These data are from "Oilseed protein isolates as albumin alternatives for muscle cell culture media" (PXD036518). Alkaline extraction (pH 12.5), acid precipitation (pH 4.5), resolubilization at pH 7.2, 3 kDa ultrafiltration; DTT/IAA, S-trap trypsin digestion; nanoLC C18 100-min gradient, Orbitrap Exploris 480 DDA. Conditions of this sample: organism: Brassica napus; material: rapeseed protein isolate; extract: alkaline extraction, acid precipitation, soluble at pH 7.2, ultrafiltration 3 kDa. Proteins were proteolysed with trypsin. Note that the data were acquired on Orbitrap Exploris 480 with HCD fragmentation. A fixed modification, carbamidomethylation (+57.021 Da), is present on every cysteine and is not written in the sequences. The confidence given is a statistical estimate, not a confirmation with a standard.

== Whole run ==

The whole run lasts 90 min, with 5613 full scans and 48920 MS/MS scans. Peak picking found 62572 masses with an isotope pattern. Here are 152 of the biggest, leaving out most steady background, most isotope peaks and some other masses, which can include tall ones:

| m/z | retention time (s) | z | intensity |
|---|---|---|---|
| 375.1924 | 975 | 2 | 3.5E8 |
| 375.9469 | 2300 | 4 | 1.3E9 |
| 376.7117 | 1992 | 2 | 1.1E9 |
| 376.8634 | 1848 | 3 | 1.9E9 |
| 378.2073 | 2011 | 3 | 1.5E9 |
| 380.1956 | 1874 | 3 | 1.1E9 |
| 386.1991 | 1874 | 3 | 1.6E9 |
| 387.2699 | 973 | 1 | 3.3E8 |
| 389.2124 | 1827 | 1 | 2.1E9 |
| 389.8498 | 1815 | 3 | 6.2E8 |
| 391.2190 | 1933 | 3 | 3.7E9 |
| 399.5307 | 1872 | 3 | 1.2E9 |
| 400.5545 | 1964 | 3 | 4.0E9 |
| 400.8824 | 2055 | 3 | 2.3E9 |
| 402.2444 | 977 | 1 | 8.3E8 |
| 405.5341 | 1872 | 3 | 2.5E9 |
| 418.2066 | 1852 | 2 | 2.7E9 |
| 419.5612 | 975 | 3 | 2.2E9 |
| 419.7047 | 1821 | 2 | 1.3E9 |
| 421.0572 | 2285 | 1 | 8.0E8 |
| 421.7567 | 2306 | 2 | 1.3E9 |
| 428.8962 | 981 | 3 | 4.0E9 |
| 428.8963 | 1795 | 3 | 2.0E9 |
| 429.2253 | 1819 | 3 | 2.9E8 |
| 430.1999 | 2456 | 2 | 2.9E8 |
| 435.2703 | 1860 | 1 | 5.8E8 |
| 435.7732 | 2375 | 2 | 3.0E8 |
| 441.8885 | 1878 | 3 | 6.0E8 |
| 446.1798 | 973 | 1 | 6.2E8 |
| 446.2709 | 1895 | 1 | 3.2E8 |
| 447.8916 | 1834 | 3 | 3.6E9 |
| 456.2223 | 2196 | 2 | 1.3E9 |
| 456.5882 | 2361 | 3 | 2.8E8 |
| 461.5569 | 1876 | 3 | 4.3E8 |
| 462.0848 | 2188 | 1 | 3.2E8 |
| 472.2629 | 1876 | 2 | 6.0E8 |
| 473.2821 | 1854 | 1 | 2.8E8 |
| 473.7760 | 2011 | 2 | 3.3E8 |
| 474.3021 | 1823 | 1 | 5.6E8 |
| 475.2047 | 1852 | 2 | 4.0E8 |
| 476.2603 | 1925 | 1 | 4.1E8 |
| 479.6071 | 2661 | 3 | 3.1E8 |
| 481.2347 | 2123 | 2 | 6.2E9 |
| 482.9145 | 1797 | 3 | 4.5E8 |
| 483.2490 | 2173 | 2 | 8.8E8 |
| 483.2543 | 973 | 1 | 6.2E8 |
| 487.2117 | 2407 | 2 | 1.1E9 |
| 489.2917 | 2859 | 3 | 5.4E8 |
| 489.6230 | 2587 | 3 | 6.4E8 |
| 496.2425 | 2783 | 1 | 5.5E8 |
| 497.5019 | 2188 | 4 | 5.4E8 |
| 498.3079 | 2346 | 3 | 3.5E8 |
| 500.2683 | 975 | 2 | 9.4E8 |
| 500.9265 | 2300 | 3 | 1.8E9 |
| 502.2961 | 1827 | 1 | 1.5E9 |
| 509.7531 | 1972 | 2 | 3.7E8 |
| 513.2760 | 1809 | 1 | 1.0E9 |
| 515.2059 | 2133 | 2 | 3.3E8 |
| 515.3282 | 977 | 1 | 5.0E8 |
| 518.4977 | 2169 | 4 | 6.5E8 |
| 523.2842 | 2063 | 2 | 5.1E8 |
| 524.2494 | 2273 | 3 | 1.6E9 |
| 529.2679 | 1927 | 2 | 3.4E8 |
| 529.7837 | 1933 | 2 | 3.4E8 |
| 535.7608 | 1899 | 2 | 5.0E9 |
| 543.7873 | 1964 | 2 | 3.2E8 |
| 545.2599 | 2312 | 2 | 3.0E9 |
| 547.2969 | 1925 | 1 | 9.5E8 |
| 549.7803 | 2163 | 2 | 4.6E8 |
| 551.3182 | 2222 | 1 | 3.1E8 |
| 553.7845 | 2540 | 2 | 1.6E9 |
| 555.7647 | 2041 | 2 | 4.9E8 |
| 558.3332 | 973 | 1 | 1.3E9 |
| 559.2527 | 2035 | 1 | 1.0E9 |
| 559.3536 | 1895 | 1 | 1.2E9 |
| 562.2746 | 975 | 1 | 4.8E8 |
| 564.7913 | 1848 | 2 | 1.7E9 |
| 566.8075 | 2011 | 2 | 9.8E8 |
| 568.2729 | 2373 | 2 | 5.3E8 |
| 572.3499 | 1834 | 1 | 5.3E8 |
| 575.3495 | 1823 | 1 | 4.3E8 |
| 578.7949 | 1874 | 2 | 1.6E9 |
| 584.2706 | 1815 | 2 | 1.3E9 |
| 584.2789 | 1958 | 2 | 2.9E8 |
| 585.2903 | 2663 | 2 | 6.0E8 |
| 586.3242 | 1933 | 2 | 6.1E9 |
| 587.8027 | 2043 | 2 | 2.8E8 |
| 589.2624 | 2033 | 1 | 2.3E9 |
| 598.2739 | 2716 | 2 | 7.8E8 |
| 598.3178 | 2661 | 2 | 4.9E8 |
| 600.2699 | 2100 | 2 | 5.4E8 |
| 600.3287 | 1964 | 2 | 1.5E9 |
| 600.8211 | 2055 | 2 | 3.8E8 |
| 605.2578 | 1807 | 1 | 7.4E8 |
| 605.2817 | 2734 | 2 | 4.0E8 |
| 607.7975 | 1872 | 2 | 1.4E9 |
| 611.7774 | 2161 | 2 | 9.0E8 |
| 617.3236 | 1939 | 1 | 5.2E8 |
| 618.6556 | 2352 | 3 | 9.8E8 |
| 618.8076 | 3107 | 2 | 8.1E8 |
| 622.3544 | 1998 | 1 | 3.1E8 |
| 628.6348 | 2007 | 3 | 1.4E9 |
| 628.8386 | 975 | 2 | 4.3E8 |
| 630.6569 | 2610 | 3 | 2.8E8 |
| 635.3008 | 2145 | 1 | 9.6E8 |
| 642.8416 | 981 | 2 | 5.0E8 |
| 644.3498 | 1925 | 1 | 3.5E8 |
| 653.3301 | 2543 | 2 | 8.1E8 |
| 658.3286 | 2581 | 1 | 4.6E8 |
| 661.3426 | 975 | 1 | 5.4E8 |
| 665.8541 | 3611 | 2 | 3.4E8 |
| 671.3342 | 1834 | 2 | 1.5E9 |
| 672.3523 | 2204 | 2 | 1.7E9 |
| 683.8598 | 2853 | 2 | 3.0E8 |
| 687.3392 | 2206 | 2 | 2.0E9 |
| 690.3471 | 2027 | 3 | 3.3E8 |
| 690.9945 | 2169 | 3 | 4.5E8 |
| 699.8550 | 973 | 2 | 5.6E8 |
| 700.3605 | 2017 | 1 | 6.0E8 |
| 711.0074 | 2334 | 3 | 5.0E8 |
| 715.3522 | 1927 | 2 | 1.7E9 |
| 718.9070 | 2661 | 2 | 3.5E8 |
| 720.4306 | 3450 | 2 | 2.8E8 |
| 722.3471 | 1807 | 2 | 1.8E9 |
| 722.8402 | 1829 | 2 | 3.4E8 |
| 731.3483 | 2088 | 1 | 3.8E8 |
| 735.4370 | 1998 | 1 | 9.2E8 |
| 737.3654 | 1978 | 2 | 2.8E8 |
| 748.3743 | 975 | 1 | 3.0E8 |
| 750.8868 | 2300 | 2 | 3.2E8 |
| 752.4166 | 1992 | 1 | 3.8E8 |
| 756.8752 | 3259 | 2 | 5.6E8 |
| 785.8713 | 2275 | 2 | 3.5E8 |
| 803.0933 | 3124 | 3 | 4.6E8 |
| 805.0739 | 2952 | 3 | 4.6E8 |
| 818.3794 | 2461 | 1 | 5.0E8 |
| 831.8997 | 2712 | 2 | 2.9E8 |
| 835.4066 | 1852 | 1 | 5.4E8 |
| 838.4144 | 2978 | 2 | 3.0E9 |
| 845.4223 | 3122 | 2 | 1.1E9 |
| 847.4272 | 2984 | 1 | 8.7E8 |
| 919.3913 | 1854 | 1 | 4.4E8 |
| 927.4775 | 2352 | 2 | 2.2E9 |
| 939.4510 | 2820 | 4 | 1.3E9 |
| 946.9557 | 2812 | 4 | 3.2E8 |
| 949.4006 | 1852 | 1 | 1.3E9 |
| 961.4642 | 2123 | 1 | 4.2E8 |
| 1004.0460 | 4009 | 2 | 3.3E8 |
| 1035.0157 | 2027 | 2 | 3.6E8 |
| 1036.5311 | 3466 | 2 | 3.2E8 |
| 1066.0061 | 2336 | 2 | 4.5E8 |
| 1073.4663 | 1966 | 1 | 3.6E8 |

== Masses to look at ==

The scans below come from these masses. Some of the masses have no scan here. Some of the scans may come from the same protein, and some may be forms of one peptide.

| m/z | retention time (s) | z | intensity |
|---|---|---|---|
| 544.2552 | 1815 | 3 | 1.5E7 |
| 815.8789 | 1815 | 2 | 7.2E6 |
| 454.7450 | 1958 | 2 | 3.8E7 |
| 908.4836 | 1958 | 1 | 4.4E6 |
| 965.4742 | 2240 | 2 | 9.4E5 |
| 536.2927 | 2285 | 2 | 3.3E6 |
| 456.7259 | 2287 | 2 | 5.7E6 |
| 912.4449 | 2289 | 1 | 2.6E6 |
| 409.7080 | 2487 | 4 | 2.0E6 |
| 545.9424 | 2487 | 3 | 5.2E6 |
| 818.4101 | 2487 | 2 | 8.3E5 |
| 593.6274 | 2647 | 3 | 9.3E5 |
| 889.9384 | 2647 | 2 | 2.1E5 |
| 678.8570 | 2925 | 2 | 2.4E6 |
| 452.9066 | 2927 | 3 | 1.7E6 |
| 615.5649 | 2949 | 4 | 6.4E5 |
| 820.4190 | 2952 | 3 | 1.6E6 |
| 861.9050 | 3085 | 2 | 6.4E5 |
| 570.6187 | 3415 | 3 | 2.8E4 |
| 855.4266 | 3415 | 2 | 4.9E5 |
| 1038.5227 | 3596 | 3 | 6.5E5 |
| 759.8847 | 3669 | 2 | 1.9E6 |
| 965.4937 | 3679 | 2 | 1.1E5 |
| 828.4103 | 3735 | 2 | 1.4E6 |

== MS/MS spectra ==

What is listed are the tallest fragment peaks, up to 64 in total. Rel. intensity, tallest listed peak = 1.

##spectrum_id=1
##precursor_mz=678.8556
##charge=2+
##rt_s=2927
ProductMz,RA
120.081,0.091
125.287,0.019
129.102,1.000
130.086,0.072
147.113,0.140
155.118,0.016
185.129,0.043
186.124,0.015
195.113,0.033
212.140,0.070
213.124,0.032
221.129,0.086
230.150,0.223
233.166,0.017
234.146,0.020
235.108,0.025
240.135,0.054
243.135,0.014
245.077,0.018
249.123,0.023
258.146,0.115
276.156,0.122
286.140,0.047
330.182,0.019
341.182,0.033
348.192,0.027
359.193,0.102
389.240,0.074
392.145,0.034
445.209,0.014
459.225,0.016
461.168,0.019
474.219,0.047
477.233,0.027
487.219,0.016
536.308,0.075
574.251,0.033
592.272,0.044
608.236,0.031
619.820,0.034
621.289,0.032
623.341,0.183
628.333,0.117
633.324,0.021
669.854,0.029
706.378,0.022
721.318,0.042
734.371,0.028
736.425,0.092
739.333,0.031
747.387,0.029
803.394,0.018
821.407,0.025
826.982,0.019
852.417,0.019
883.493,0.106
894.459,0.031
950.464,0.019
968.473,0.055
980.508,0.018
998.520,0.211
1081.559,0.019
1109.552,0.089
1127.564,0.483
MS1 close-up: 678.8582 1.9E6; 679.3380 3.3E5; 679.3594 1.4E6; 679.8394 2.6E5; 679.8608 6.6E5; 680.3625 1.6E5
Ion assignments:
147.11  y1
276.16  y2
389.24  y3
536.31  y4
623.34  y5
736.43  y6
883.49  y7
998.52  y8
1127.56  y9
628.33  y10^2+
230.15  b2
359.19  b3
474.22  b4
621.29  b5
734.37  b6
821.41  b7
968.47  b8
1081.56  b9
129.10  y1-H2O
130.09  y1-NH3
258.15  y2-H2O
980.51  y8-H2O
1109.55  y9-H2O
619.82  y10-NH3^2+
212.14  b2-H2O
213.12  b2-NH3
341.18  b3-H2O
803.39  b7-H2O
950.46  b8-H2O
706.38  a6
669.85  prec-H2O^2+
235.11  int(SF)
243.14  int(IE)
245.08  int(ED)
330.18  int(FIS-H2O)
348.19  int(FIS)
392.15  int(EDF)
477.23  int(SFIE)
120.08  immonium F
Likeliest peptide: TKEDFISFIEK
Certainty: 0.99
Lower-ranked matches: none close
Source protein: Protein disulfide-isomerase (HID58_027989, A0ABQ8CTG3)

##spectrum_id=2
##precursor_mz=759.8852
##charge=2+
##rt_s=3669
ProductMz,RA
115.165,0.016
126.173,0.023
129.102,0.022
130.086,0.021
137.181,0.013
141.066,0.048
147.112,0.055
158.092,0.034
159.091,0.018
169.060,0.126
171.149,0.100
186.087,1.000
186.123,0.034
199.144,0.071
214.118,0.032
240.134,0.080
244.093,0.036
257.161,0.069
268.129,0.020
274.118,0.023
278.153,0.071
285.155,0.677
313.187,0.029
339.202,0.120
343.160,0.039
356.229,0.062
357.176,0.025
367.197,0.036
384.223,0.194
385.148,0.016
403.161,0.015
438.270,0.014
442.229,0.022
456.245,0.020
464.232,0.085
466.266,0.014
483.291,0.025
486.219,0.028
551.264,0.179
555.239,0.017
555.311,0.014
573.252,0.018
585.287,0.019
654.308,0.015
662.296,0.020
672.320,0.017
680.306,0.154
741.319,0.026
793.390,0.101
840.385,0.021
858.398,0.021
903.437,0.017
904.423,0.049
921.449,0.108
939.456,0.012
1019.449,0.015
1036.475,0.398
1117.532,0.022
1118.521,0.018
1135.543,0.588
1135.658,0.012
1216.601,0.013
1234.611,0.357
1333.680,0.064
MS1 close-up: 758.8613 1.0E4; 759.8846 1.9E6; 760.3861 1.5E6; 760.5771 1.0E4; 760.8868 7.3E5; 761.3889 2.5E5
Ion assignments:
147.11  y1
278.15  y2
464.23  y3
551.26  y4
680.31  y5
793.39  y6
921.45  y7
1036.48  y8
1135.54  y9
1234.61  y10
1333.68  y11
186.09  b2
285.16  b3
384.22  b4
483.29  b5
129.10  y1-H2O
130.09  y1-NH3
662.30  y5-H2O
903.44  y7-H2O
904.42  y7-NH3
1019.45  y8-NH3
1117.53  y9-H2O
1118.52  y9-NH3
1216.60  y10-H2O
169.06  b2-NH3
268.13  b3-NH3
367.20  b4-NH3
466.27  b5-NH3
158.09  a2
257.16  a3
356.23  a4
171.15  int(VV-CO)
186.12  int(NV-CO)
199.14  int(VV)
214.12  int(NV)
244.09  int(DQ)
274.12  int(SW)
313.19  int(NVV)
343.16  int(VDQ)
357.18  int(DQI)
385.15  int(ESW-H2O)
403.16  int(ESW)
442.23  int(VVDQ)
456.25  int(VDQI)
486.22  int(DQIE)
159.09  immonium W
Likeliest peptide: ANVVVDQIESWMK
Certainty: 0.99
Lower-ranked matches: none close
Source protein: Protein disulfide-isomerase (HID58_027989, A0ABQ8CTG3)

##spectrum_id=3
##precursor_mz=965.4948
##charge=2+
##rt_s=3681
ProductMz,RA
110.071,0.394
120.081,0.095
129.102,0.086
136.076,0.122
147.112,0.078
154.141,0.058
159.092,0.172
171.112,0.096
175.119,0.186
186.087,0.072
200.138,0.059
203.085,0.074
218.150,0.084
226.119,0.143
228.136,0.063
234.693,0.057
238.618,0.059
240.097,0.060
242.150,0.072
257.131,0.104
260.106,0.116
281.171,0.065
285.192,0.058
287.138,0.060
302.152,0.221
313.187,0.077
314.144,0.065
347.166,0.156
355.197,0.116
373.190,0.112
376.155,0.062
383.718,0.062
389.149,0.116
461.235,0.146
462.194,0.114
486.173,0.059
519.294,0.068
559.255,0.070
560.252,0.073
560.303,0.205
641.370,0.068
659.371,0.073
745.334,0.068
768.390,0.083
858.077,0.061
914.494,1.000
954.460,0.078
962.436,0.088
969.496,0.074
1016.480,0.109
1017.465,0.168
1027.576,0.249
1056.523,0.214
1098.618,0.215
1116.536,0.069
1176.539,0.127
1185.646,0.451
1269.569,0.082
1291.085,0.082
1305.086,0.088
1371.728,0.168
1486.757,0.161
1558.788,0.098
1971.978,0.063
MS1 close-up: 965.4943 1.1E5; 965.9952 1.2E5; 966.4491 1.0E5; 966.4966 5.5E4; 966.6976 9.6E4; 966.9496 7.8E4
Ion assignments:
147.11  y1
218.15  y2
461.24  y4
560.30  y5
659.37  y6
914.49  y9
1027.58  y10
1098.62  y11
1185.65  y12
1371.73  y13
1486.76  y14
171.11  b2
302.15  b3
373.19  b4
559.26  b6
745.33  b7
1016.48  b10
129.10  y1-H2O
200.14  y2-H2O
203.09  int(MA)
313.19  int(VVN)
355.20  int(PSAV)
389.15  int(MAAD)
159.09  immonium W
Likeliest peptide: GLMAADWSALPSAVVNEAK
Certainty: 0.99
Lower-ranked matches: none close
Source protein: Succinate dehydrogenase subunit 5, mitochondrial (HID58_079600, A0ABQ7Y2G7)

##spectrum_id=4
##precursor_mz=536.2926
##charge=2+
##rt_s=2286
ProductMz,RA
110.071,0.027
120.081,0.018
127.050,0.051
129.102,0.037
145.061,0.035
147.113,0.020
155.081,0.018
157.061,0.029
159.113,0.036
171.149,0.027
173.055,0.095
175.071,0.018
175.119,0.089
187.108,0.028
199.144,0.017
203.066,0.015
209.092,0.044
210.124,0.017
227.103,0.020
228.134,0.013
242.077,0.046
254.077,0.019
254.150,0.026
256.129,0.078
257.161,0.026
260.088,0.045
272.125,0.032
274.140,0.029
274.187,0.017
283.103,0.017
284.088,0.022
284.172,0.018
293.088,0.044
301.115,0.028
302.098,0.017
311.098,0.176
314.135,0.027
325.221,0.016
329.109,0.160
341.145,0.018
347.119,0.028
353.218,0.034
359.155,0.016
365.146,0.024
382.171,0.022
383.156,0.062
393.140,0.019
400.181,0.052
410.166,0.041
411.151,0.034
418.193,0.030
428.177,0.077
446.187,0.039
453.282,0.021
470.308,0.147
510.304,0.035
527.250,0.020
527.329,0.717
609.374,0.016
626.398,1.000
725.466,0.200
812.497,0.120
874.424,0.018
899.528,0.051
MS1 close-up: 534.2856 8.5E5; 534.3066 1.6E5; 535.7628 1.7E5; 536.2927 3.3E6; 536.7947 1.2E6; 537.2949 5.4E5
Ion assignments:
175.12  y1
274.19  y2
470.31  y4
527.33  y5
626.40  y6
725.47  y7
812.50  y8
899.53  y9
173.06  b2
260.09  b3
347.12  b4
446.19  b5
257.16  y2-NH3
453.28  y4-NH3
510.30  y5-NH3
609.37  y6-NH3
242.08  b3-H2O
329.11  b4-H2O
428.18  b5-H2O
527.25  b6-H2O
145.06  a2
418.19  a5
155.08  int(GP)
157.06  int(SS-H2O)
159.11  int(SV-CO)
171.15  int(VV-CO)
175.07  int(SS)
187.11  int(SV)
199.14  int(VV)
203.07  int(DS)
254.15  int(VGP)
256.13  int(SSV-H2O)
274.14  int(SSV)
353.22  int(VVGP)
Likeliest peptide: GDSSVVGPVVR
Certainty: 0.99
Lower-ranked matches: none close
Source protein: Protein disulfide-isomerase (HID58_027989, A0ABQ8CTG3)

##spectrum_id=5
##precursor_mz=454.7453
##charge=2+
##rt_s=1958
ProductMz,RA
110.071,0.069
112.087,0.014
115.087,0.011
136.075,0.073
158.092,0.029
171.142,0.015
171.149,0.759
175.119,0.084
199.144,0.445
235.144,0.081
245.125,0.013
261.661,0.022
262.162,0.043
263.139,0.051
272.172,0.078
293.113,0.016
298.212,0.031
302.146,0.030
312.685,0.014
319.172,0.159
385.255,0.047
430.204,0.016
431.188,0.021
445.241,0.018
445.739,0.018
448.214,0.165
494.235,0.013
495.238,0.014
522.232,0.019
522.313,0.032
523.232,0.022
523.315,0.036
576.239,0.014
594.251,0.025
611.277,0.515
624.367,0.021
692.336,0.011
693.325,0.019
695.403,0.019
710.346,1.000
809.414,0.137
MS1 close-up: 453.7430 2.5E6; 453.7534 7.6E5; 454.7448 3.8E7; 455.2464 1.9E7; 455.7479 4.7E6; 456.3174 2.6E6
Ion assignments:
175.12  y1
319.17  y3
448.21  y4
611.28  y5
710.35  y6
809.41  y7
199.14  b2
298.21  b3
158.09  y1-NH3
245.13  y2-NH3
302.15  y3-NH3
430.20  y4-H2O
431.19  y4-NH3
594.25  y5-NH3
692.34  y6-H2O
693.33  y6-NH3
171.15  a2
445.74  prec-H2O^2+
235.14  int(VY-CO)
263.14  int(VY)
293.11  int(YE)
112.09  immonium R-NH3
136.08  immonium Y
Likeliest peptide: VVVYEGSR
Certainty: 0.99
Lower-ranked matches: none close
Source protein: Protein disulfide-isomerase (HID58_027989, A0ABQ8CTG3)

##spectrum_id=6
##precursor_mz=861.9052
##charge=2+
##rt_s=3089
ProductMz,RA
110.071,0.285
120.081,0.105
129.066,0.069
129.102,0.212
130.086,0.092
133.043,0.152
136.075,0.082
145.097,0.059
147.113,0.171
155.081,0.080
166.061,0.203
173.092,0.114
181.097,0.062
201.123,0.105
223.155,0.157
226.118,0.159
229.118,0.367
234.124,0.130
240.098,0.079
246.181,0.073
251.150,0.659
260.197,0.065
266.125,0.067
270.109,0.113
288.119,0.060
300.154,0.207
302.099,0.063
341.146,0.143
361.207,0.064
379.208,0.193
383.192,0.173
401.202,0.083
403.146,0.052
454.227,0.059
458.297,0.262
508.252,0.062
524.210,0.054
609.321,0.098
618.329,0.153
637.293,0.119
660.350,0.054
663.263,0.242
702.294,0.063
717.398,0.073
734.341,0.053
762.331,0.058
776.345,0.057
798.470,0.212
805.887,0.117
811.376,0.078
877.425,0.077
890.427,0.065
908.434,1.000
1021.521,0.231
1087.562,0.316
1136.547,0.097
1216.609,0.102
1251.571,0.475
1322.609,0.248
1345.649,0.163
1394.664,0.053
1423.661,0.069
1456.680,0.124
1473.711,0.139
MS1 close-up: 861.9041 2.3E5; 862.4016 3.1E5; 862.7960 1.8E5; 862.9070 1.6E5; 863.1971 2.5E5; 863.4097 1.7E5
Ion assignments:
147.11  y1
246.18  y2
361.21  y3
609.32  y5
811.38  y7
908.43  y8
1021.52  y9
1136.55  y10
1251.57  y11
1322.61  y12
1423.66  y13
229.12  b2
300.15  b3
401.20  b4
702.29  b7
129.10  y1-H2O
130.09  y1-NH3
890.43  y8-H2O
383.19  b4-H2O
454.23  b5-H2O
201.12  a2
145.10  int(AT-CO)
155.08  int(AT-H2O)
173.09  int(AT)
270.11  int(DAT-H2O)
288.12  int(DAT)
302.10  int(AN[Deamidated]D)
403.15  int(TAN[Deamidated]D)
663.26  int(PSDTFD)
120.08  immonium F
Likeliest peptide: LDATAN[Deamidated]DIPSDTFDVK
Certainty: 0.99
Lower-ranked matches: none close
Source protein: Protein disulfide-isomerase (HID58_027989, A0ABQ8CTG3)

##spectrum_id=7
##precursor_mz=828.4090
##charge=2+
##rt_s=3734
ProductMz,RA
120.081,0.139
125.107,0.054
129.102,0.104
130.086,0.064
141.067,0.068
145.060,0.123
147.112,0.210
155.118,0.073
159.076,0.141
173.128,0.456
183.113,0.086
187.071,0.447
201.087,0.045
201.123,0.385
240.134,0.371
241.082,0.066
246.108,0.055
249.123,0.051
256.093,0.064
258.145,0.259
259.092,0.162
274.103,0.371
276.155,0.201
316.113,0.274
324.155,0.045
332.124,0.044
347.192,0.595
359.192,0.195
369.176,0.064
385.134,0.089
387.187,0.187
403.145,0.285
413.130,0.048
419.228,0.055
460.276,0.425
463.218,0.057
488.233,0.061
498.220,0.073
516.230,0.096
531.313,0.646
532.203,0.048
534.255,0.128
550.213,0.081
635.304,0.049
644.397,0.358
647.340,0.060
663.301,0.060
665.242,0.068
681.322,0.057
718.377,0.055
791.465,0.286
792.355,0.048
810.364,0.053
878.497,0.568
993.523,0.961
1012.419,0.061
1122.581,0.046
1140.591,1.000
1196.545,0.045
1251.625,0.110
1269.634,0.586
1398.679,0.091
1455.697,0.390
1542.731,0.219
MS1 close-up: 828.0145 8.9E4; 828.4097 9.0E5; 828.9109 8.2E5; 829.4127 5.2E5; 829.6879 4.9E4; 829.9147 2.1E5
Ion assignments:
147.11  y1
276.16  y2
347.19  y3
460.28  y4
531.31  y5
644.40  y6
791.47  y7
878.50  y8
993.52  y9
1140.59  y10
1269.63  y11
1398.68  y12
1455.70  y13
1542.73  y14
201.12  b2
258.15  b3
387.19  b4
516.23  b5
663.30  b6
1012.42  b9
1196.55  b11
129.10  y1-H2O
130.09  y1-NH3
1122.58  y10-H2O
1251.63  y11-H2O
183.11  b2-H2O
240.13  b3-H2O
369.18  b4-H2O
498.22  b5-H2O
173.13  a2
359.19  a4
488.23  a5
635.30  a6
145.06  int(SG)
159.08  int(GE-CO)
187.07  int(GE)
201.09  int(AE)
241.08  int(EE-H2O)
256.09  int(SGE-H2O)
259.09  int(EE)
274.10  int(SGE)
316.11  int(GEE)
403.15  int(SGEE)
419.23  int(SFIA)
463.22  int(DSFI)
120.08  immonium F
Likeliest peptide: LSGEEFDSFIALAEK
Certainty: 0.99
Lower-ranked matches: none close
Source protein: Protein disulfide-isomerase (HID58_027989, A0ABQ8CTG3)

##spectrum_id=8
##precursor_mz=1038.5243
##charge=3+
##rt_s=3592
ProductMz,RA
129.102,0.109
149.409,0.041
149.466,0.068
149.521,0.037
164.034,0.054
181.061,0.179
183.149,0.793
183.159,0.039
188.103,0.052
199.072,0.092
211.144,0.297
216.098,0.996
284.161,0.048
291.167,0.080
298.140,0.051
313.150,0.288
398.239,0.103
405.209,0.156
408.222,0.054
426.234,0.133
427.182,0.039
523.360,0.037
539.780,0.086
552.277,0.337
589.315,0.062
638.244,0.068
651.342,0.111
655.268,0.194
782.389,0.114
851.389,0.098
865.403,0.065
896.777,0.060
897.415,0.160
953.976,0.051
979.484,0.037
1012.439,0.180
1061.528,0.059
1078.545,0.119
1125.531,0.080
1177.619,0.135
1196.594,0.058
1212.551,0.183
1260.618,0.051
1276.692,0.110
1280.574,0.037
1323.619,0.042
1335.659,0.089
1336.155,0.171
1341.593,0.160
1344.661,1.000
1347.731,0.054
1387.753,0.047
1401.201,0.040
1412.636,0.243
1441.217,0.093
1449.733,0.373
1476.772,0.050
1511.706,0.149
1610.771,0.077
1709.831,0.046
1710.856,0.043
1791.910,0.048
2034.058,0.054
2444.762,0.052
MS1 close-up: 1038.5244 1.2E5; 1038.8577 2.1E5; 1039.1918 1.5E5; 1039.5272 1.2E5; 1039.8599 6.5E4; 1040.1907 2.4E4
Ion assignments:
291.17  y3
405.21  y4
552.28  y5
651.34  y6
782.39  y7
897.42  y8
1012.44  y9
1125.53  y10
1212.55  y11
1341.59  y12
1412.64  y13
1511.71  y14
1610.77  y15
1709.83  y16
2034.06  y19
1260.62  y23^2+
1344.66  y25^2+
1401.20  y26^2+
1449.73  y27^2+
216.10  b2
313.15  b3
426.23  b4
129.10  y1-H2O
1335.66  y25-H2O^2+
1336.16  y25-NH3^2+
1441.22  y27-NH3^2+
199.07  b2-NH3
408.22  b4-H2O
188.10  a2
398.24  a4
183.15  int(PI-CO)
211.14  int(PI)
298.14  int(PAE)
523.36  int(PVKVV)
655.27  int(PAENNE)
Likeliest peptide: SQPIPAENNEPVKVVVAESLDDMVFNSGK
Certainty: 0.99
Lower-ranked matches: none close
Source protein: Protein disulfide-isomerase (HID58_027989, A0ABQ8CTG3)

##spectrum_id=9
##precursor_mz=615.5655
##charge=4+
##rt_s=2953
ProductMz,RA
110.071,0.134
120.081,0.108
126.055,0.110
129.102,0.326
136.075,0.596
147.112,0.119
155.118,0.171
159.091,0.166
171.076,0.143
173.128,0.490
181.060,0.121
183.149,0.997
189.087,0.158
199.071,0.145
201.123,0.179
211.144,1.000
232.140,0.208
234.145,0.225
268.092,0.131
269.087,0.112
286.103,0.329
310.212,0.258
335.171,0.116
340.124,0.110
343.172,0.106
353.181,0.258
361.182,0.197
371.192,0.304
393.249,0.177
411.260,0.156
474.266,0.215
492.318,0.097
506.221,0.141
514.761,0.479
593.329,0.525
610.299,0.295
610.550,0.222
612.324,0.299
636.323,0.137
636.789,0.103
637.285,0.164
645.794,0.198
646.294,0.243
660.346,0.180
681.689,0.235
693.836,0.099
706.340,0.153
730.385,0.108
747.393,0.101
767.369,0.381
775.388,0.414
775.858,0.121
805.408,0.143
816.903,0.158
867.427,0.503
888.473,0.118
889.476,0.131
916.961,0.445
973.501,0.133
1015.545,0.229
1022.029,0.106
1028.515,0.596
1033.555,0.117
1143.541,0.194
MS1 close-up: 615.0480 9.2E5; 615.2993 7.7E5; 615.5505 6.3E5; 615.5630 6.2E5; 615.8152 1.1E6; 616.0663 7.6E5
Ion assignments:
147.11  y1
234.15  y2
593.33  y5
730.39  y6
1028.52  y9
514.76  y9^2+
1143.54  y10
636.32  y11^2+
693.84  y12^2+
767.37  y13^2+
816.90  y14^2+
867.43  y15^2+
916.96  y16^2+
973.50  y17^2+
1022.03  y18^2+
681.69  y18^3+
129.10  y1-H2O
199.07  b2-H2O
286.10  b3-H2O
189.09  a2
310.21  int(PLV)
411.26  int(SIPL)
506.22  int(FDKD)
110.07  immonium H
120.08  immonium F
136.08  immonium Y
Likeliest peptide: ESSIPLVTVFDKDPSNHPYVSK
Certainty: 0.99
Lower-ranked matches: none close
Source protein: Protein disulfide-isomerase (HID58_027989, A0ABQ8CTG3)

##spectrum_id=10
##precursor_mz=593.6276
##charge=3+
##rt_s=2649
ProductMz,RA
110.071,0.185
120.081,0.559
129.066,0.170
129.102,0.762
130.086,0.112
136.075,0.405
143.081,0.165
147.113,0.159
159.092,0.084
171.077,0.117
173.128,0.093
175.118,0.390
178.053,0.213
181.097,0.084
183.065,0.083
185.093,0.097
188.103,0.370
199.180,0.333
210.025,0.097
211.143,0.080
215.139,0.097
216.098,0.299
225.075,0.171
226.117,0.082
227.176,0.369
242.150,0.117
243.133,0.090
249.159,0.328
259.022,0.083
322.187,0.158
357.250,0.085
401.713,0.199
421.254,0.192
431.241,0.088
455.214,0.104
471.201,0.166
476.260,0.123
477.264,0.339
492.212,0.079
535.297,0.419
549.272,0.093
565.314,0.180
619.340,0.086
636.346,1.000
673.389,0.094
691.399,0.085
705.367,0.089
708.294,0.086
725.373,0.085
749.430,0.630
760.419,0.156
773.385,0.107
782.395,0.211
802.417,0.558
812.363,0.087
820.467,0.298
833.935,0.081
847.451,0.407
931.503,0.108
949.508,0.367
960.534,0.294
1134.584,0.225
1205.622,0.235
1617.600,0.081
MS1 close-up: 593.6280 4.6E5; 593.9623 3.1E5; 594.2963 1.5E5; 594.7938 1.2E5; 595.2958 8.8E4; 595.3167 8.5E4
Ion assignments:
175.12  y1
322.19  y2
421.25  y3
535.30  y4
636.35  y5
749.43  y6
820.47  y7
949.51  y8
1134.58  y10
1205.62  y11
782.40  y14^2+
216.10  b2
931.50  y8-H2O
773.39  y14-H2O^2+
812.36  b8-H2O
471.20  b9-H2O^2+
188.10  a2
129.07  int(AG)
215.14  int(LT)
120.08  immonium F
Likeliest peptide: NTDDKAGQEALTNVFR
Certainty: 0.99
Lower-ranked matches: none close
Source protein: Succinate dehydrogenase subunit 5, mitochondrial (HID58_079600, A0ABQ7Y2G7)

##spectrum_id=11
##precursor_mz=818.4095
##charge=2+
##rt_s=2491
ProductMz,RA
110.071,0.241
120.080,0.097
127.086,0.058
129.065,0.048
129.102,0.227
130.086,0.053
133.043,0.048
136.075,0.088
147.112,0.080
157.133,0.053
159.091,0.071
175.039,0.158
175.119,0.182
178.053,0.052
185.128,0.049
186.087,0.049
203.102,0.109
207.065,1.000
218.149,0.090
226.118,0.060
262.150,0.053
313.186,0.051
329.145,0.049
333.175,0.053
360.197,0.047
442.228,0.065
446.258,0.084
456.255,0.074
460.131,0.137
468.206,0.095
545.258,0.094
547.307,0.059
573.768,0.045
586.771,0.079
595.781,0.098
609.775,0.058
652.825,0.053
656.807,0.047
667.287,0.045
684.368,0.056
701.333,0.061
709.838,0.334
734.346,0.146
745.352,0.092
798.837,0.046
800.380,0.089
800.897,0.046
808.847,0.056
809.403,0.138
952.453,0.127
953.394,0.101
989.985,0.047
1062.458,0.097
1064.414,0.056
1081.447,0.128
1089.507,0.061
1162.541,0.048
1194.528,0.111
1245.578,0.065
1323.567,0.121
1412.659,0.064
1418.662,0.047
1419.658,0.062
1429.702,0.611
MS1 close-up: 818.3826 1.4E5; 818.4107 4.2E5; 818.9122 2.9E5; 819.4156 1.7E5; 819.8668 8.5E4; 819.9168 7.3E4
Ion assignments:
147.11  y1
218.15  y2
333.18  y3
446.26  y4
547.31  y5
684.37  y6
456.26  b4
734.35  b6
952.45  b8
1089.51  b9
545.26  b9^2+
595.78  b10^2+
1418.66  b12
709.84  b12^2+
745.35  b13^2+
129.10  y1-H2O
130.09  y1-NH3
1162.54  y10-H2O
586.77  b10-H2O^2+
809.40  prec-H2O^2+
110.07  immonium H
120.08  immonium F
136.08  immonium Y
1419.66  b12 iso1
Likeliest peptide: LRADYDFAHTLDAK
Certainty: 0.99
Lower-ranked matches: none close
Source protein: Protein disulfide-isomerase (HID58_027989, A0ABQ8CTG3)

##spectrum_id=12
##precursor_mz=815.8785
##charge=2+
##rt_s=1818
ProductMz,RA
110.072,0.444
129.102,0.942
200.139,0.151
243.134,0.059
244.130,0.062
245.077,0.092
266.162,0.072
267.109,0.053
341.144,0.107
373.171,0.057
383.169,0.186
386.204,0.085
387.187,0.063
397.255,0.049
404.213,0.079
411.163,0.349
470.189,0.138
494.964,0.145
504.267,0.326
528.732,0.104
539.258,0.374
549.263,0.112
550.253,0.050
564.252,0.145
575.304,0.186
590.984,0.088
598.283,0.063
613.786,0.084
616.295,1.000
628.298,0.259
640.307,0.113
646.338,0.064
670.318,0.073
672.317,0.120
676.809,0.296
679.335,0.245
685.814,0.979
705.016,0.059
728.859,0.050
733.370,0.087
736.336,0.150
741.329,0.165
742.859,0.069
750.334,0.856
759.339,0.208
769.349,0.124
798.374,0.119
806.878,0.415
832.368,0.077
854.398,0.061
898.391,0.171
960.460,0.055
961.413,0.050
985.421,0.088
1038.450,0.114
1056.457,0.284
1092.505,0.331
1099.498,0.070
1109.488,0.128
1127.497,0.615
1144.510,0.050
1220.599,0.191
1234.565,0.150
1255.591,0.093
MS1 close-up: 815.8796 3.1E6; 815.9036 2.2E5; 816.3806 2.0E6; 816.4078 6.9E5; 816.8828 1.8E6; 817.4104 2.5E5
Ion assignments:
504.27  y4
575.30  y5
646.34  y6
733.37  y7
1092.51  y10
1220.60  y11
679.34  y12^2+
411.16  b4
539.26  b5
640.31  b6
769.35  b7
898.39  b8
985.42  b9
1056.46  b10
528.73  b10^2+
1127.50  b11
564.25  b11^2+
1255.59  b12
628.30  b12^2+
685.81  b13^2+
750.33  b14^2+
243.13  y2-H2O
1038.45  b10-H2O
1109.49  b11-H2O
676.81  b13-H2O^2+
741.33  b14-H2O^2+
383.17  a4
1099.50  a11
806.88  prec-H2O^2+
200.14  int(AK)
244.13  int(KD)
245.08  int(DE)
266.16  int(HK)
267.11  int(EH)
373.17  int(KDE)
386.20  int(AAKD)
110.07  immonium H
Likeliest peptide: SGEHKTEESAAKDEL
Certainty: 0.99
Lower-ranked matches: none close
Source protein: Protein disulfide-isomerase (HID58_027989, A0ABQ8CTG3)

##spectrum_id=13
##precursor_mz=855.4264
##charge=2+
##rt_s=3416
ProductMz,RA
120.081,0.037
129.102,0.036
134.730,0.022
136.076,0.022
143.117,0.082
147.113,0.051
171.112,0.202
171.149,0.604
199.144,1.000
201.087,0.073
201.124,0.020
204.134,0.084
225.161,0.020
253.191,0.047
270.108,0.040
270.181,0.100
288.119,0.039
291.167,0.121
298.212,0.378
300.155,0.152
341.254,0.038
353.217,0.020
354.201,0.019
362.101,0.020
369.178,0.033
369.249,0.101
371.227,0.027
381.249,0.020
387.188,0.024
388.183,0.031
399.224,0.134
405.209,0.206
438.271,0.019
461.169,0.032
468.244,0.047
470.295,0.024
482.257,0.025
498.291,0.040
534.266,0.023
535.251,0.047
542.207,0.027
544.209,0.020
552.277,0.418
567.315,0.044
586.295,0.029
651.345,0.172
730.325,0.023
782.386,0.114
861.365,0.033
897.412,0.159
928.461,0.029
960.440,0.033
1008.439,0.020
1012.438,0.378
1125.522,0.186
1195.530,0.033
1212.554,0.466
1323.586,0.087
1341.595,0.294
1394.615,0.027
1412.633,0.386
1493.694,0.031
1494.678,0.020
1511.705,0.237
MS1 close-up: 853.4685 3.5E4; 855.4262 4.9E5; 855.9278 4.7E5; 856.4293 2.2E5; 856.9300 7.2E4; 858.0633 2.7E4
Against scan 8, this peptide measures about 1403.71 Da lighter. Recurring here: that scan's y7, y8, y9, y10, y11, y12, y13 and y14.
Ion assignments:
147.11  y1
204.13  y2
291.17  y3
405.21  y4
552.28  y5
651.35  y6
782.39  y7
897.41  y8
1012.44  y9
1125.52  y10
1212.55  y11
1341.60  y12
1412.63  y13
1511.71  y14
199.14  b2
298.21  b3
369.25  b4
498.29  b5
928.46  b9
129.10  y1-H2O
388.18  y4-NH3
534.27  y5-H2O
535.25  y5-NH3
1195.53  y11-NH3
1323.59  y12-H2O
1394.62  y13-H2O
1493.69  y14-H2O
1494.68  y14-NH3
567.32  b6-H2O
171.15  a2
341.25  a4
470.30  a5
143.12  int(VA-CO)
171.11  int(VA)
201.09  int(AE)
201.12  int(SL)
270.11  int(AES-H2O)
270.18  int(VVA)
288.12  int(AES)
300.16  int(VAE)
362.10  int(DDM)
387.19  int(VAES)
399.22  int(VVAE)
461.17  int(DDMV)
120.08  immonium F
Likeliest peptide: VVVAESLDDMVFNSGK
Certainty: 0.99
Lower-ranked matches: none close
Source protein: Protein disulfide-isomerase (HID58_027989, A0ABQ8CTG3)

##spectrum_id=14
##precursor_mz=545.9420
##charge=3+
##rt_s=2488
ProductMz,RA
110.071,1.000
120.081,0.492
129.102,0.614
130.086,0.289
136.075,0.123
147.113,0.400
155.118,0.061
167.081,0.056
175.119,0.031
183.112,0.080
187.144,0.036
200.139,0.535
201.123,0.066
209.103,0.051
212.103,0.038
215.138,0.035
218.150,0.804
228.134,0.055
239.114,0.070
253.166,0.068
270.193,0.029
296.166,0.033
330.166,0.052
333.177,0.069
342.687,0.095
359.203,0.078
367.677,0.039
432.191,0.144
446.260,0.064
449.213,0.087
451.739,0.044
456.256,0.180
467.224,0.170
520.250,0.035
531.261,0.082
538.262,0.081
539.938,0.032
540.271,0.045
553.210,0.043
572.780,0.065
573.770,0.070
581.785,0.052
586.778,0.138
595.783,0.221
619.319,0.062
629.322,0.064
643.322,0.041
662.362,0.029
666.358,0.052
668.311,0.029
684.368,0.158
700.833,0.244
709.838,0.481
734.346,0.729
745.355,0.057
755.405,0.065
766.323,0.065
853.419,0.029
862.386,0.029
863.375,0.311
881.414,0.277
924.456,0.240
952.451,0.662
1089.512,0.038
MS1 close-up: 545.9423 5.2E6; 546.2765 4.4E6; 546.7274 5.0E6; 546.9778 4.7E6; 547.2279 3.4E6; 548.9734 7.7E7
Same neutral mass as scan 11, at another charge and at about the same time. Recurring here: scan 11's b10^2+, b12^2+, b13^2+, y1, y2, y3, y4 and y6.
Ion assignments:
147.11  y1
218.15  y2
333.18  y3
446.26  y4
684.37  y6
342.69  y6^2+
755.41  y7
451.74  y8^2+
270.19  b2
456.26  b4
619.32  b5
734.35  b6
367.68  b6^2+
881.41  b7
952.45  b8
1089.51  b9
595.78  b10^2+
709.84  b12^2+
745.36  b13^2+
129.10  y1-H2O
130.09  y1-NH3
200.14  y2-H2O
201.12  y2-NH3
666.36  y6-H2O
581.79  y10-H2O^2+
253.17  b2-NH3
586.78  b10-H2O^2+
643.32  b11-H2O^2+
700.83  b12-H2O^2+
853.42  a7
924.46  a8
539.94  prec-H2O^3+
540.27  prec-NH3^3+
187.14  int(TL-CO)
209.10  int(AH)
215.14  int(TL)
239.11  int(HT)
330.17  int(TLD)
467.22  int(HTLD)
110.07  immonium H
120.08  immonium F
136.08  immonium Y
Likeliest peptide: LRADYDFAHTLDAK
Certainty: 0.99
Lower-ranked matches: none close
Source protein: Protein disulfide-isomerase (HID58_027989, A0ABQ8CTG3)

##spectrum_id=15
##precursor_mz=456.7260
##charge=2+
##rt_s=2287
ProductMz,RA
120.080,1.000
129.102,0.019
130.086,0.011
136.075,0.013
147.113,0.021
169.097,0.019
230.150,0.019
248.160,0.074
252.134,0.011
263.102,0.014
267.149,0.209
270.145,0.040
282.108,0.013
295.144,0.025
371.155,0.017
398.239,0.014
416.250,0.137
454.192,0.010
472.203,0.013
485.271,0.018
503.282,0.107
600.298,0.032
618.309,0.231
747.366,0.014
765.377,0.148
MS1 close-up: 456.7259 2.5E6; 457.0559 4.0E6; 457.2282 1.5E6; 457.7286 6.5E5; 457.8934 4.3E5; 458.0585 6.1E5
Ion assignments:
147.11  y1
248.16  y2
416.25  y4
503.28  y5
618.31  y6
765.38  y7
295.14  b2
129.10  y1-H2O
130.09  y1-NH3
230.15  y2-H2O
398.24  y4-H2O
485.27  y5-H2O
600.30  y6-H2O
747.37  y7-H2O
267.15  a2
169.10  int(PA)
252.13  int(PAT-H2O)
263.10  int(FD)
270.15  int(PAT)
371.16  int(DSPA)
120.08  immonium F
Likeliest peptide: FFDSPATK
Certainty: 0.99
Lower-ranked matches: none close
Source protein: Protein disulfide-isomerase (HID58_027989, A0ABQ8CTG3)

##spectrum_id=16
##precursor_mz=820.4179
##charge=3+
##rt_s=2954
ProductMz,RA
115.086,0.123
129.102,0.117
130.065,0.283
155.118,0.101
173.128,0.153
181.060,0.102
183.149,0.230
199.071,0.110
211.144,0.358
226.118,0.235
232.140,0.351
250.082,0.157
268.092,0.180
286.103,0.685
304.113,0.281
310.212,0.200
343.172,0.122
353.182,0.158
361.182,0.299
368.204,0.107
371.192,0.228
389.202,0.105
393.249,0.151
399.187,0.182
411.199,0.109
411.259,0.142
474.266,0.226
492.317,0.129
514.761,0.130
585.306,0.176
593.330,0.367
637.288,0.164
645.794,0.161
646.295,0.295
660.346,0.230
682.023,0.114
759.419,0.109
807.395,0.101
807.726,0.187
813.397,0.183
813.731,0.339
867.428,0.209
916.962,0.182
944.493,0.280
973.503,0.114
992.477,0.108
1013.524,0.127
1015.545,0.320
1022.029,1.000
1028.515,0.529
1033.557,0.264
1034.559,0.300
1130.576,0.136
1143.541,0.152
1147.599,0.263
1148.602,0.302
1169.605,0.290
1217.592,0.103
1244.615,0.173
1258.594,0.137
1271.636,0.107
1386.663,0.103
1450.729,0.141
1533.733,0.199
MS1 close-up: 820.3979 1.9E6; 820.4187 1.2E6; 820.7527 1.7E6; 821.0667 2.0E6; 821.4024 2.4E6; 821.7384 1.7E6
Same neutral mass as scan 9, at another charge and at about the same time. Recurring here: that scan's y5, y9, y9^2+, y10, y15^2+, y16^2+, y17^2+ and y18^2+.
Ion assignments:
593.33  y5
1028.52  y9
514.76  y9^2+
1143.54  y10
1271.64  y11
1386.66  y12
1533.73  y13
867.43  y15^2+
916.96  y16^2+
973.50  y17^2+
1022.03  y18^2+
304.11  b3
129.10  y1-H2O
1013.52  y18-NH3^2+
199.07  b2-H2O
286.10  b3-H2O
399.19  b4-H2O
310.21  int(PLV)
411.26  int(SIPL)
Likeliest peptide: ESSIPLVTVFDKDPSNHPYVSK
Certainty: 0.99
Lower-ranked matches: none close
Source protein: Protein disulfide-isomerase (HID58_027989, A0ABQ8CTG3)

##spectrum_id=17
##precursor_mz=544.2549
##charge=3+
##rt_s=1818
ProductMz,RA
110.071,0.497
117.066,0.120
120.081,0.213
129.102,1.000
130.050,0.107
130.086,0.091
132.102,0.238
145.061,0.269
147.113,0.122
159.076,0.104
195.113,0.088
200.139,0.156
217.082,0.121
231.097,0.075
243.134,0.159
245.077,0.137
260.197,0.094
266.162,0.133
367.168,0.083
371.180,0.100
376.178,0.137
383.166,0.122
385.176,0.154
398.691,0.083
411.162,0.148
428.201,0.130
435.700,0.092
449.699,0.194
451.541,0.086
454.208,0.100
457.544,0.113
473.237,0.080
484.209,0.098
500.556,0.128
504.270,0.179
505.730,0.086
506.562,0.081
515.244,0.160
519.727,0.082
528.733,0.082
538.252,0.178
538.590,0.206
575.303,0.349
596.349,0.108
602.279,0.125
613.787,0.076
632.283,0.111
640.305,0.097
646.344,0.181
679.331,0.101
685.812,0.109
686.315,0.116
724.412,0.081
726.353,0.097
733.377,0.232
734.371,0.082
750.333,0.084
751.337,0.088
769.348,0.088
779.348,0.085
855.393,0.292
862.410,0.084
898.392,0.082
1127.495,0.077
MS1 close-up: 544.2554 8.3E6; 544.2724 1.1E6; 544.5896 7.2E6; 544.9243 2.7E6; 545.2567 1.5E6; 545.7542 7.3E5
Same neutral mass as scan 12, in a different charge state and at about the same time. The peaks in common include that scan's b11, b13^2+, b14^2+, y4, y5, y6, y7 and y12^2+.
Ion assignments:
132.10  y1
504.27  y4
575.30  y5
646.34  y6
733.38  y7
862.41  y8
679.33  y12^2+
515.24  y14^3+
145.06  b2
411.16  b4
640.31  b6
769.35  b7
385.18  b7^2+
898.39  b8
449.70  b8^2+
528.73  b10^2+
1127.50  b11
685.81  b13^2+
750.33  b14^2+
243.13  y2-H2O
751.34  b7-H2O
484.21  b9-H2O^2+
519.73  b10-H2O^2+
117.07  a2
383.17  a4
538.25  prec-H2O^3+
159.08  int(SA)
200.14  int(AK)
217.08  int(ES)
231.10  int(TE)
245.08  int(DE)
266.16  int(HK)
110.07  immonium H
538.59  prec-H2O^3+ iso1
686.32  b13^2+ iso1
Likeliest peptide: SGEHKTEESAAKDEL
Certainty: 0.99
Lower-ranked matches: none close
Source protein: Protein disulfide-isomerase (HID58_027989, A0ABQ8CTG3)

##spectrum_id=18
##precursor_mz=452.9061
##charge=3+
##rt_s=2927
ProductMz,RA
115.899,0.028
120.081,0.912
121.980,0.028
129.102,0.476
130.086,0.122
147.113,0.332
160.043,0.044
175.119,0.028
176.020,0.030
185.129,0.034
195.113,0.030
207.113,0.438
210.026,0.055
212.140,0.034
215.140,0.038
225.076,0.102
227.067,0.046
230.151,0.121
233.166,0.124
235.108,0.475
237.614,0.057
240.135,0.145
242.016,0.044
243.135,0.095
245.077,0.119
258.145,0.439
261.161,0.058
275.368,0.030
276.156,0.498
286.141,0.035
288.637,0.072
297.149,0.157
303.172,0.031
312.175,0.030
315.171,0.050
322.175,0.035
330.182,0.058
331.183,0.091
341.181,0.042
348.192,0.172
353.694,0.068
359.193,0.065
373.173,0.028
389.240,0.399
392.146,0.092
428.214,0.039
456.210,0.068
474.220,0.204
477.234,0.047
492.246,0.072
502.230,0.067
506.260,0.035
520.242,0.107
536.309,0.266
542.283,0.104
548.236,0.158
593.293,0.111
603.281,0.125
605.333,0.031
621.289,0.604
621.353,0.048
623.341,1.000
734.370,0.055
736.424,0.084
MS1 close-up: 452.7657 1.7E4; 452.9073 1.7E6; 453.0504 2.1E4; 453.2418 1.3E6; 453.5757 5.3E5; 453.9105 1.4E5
The same neutral mass as scan 1, in a different charge state and at about the same time. Recurring here: that scan's b5, b6, y1, y2, y3, y4, y5 and y6.
Ion assignments:
147.11  y1
276.16  y2
389.24  y3
536.31  y4
623.34  y5
312.18  y5^2+
736.42  y6
230.15  b2
359.19  b3
474.22  b4
237.61  b4^2+
621.29  b5
734.37  b6
129.10  y1-H2O
130.09  y1-NH3
258.15  y2-H2O
605.33  y5-H2O
303.17  y5-H2O^2+
212.14  b2-H2O
341.18  b3-H2O
456.21  b4-H2O
603.28  b5-H2O
593.29  a5
207.11  int(SF-CO)
215.14  int(IE-CO)
227.07  int(ED-H2O)
233.17  int(FI-CO)
235.11  int(SF)
243.14  int(IE)
245.08  int(ED)
261.16  int(FI)
330.18  int(FIS-H2O)
348.19  int(FIS)
373.17  int(KED)
392.15  int(EDF)
477.23  int(SFIE)
520.24  int(KEDF)
120.08  immonium F
Likeliest peptide: TKEDFISFIEK
Certainty: 0.99
Lower-ranked matches: none close
Source protein: Protein disulfide-isomerase (HID58_027989, A0ABQ8CTG3)

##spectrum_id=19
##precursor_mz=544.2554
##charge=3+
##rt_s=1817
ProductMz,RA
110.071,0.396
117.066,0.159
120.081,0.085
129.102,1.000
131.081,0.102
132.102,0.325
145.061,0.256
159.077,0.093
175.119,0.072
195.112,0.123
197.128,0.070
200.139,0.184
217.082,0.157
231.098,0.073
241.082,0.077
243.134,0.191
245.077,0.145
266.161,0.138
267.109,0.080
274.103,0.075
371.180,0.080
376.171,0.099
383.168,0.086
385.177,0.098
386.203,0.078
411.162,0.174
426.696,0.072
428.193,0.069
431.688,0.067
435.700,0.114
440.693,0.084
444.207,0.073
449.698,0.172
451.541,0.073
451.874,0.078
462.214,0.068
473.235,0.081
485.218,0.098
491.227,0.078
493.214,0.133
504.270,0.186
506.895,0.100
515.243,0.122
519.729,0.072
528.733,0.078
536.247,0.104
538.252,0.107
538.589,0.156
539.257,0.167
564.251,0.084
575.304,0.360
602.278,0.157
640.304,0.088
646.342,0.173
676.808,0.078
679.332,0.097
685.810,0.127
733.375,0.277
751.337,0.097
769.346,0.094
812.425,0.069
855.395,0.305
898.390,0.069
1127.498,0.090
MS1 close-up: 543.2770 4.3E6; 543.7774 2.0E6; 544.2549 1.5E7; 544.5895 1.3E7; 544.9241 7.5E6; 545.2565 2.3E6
Same precursor as scan 17 and at about the same time. The peaks in common include scan 17's b13^2+, y1, y4, y5, y6, y7, y12^2+ and y14^3+.
Ion assignments:
132.10  y1
376.17  y3
504.27  y4
575.30  y5
646.34  y6
733.38  y7
679.33  y12^2+
515.24  y14^3+
145.06  b2
274.10  b3
411.16  b4
539.26  b5
640.30  b6
769.35  b7
385.18  b7^2+
898.39  b8
449.70  b8^2+
493.21  b9^2+
528.73  b10^2+
1127.50  b11
564.25  b11^2+
685.81  b13^2+
243.13  y2-H2O
751.34  b7-H2O
440.69  b8-H2O^2+
519.73  b10-H2O^2+
676.81  b13-H2O^2+
117.07  a2
383.17  a4
538.25  prec-H2O^3+
131.08  int(SA-CO)
159.08  int(SA)
200.14  int(AK)
217.08  int(ES)
231.10  int(TE)
245.08  int(DE)
266.16  int(HK)
267.11  int(EH)
386.20  int(AAKD)
444.21  int(AKDE)
110.07  immonium H
538.59  prec-H2O^3+ iso1
Likeliest peptide: SGEHKTEESAAKDEL
Certainty: 0.99
Lower-ranked matches: none close
Source protein: Protein disulfide-isomerase (HID58_027989, A0ABQ8CTG3)

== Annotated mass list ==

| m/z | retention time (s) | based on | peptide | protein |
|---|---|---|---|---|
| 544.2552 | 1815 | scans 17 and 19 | SGEHKTEESAAKDEL | Protein disulfide-isomerase (A0ABQ8CTG3) |
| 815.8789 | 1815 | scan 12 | SGEHKTEESAAKDEL | Protein disulfide-isomerase (A0ABQ8CTG3) |
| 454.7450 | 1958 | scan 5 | VVVYEGSR | Protein disulfide-isomerase (A0ABQ8CTG3) |
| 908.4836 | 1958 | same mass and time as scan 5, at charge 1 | VVVYEGSR | Protein disulfide-isomerase (A0ABQ8CTG3) |
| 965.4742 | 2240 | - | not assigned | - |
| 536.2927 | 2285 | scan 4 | GDSSVVGPVVR | Protein disulfide-isomerase (A0ABQ8CTG3) |
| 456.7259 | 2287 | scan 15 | FFDSPATK | Protein disulfide-isomerase (A0ABQ8CTG3) |
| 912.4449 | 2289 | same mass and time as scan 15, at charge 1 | FFDSPATK | Protein disulfide-isomerase (A0ABQ8CTG3) |
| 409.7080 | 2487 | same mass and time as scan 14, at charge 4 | LRADYDFAHTLDAK | Protein disulfide-isomerase (A0ABQ8CTG3) |
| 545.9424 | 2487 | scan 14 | LRADYDFAHTLDAK | Protein disulfide-isomerase (A0ABQ8CTG3) |
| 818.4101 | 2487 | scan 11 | LRADYDFAHTLDAK | Protein disulfide-isomerase (A0ABQ8CTG3) |
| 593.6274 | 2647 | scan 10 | NTDDKAGQEALTNVFR | Succinate dehydrogenase subunit 5, mitochondrial (A0ABQ7Y2G7) |
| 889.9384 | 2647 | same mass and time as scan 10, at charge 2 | NTDDKAGQEALTNVFR | Succinate dehydrogenase subunit 5, mitochondrial (A0ABQ7Y2G7) |
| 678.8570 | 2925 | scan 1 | TKEDFISFIEK | Protein disulfide-isomerase (A0ABQ8CTG3) |
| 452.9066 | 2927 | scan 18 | TKEDFISFIEK | Protein disulfide-isomerase (A0ABQ8CTG3) |
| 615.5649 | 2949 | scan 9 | ESSIPLVTVFDKDPSNHPYVSK | Protein disulfide-isomerase (A0ABQ8CTG3) |
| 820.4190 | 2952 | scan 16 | ESSIPLVTVFDKDPSNHPYVSK | Protein disulfide-isomerase (A0ABQ8CTG3) |
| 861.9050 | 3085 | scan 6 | LDATAN[Deamidated]DIPSDTFDVK | Protein disulfide-isomerase (A0ABQ8CTG3) |
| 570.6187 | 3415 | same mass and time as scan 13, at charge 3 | VVVAESLDDMVFNSGK | Protein disulfide-isomerase (A0ABQ8CTG3) |
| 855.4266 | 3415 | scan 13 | VVVAESLDDMVFNSGK | Protein disulfide-isomerase (A0ABQ8CTG3) |
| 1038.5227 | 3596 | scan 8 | SQPIPAENNEPVKVVVAESLDDMVFNSGK | Protein disulfide-isomerase (A0ABQ8CTG3) |
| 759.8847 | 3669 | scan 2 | ANVVVDQIESWMK | Protein disulfide-isomerase (A0ABQ8CTG3) |
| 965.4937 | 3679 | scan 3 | GLMAADWSALPSAVVNEAK | Succinate dehydrogenase subunit 5, mitochondrial (A0ABQ7Y2G7) |
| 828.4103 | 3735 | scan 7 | LSGEEFDSFIALAEK | Protein disulfide-isomerase (A0ABQ8CTG3) |

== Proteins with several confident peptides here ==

- Scans 1, 2, 4, 5, 6, 7, 8, 9, 11, 12, 13, 14, 15, 16, 17, 18 and 19: 12 peptides of Protein disulfide-isomerase (HID58_027989, A0ABQ8CTG3). These scans cover residues 171-199, 204-214, 240-269, 340-352, 365-393, 432-447, 461-479 and 495-509 of its 509 residues.
- Scans 3 and 10: 2 peptides of Succinate dehydrogenase subunit 5, mitochondrial (HID58_079600, A0ABQ7Y2G7). These scans cover residues 154-172 and 178-193 of its 301 residues.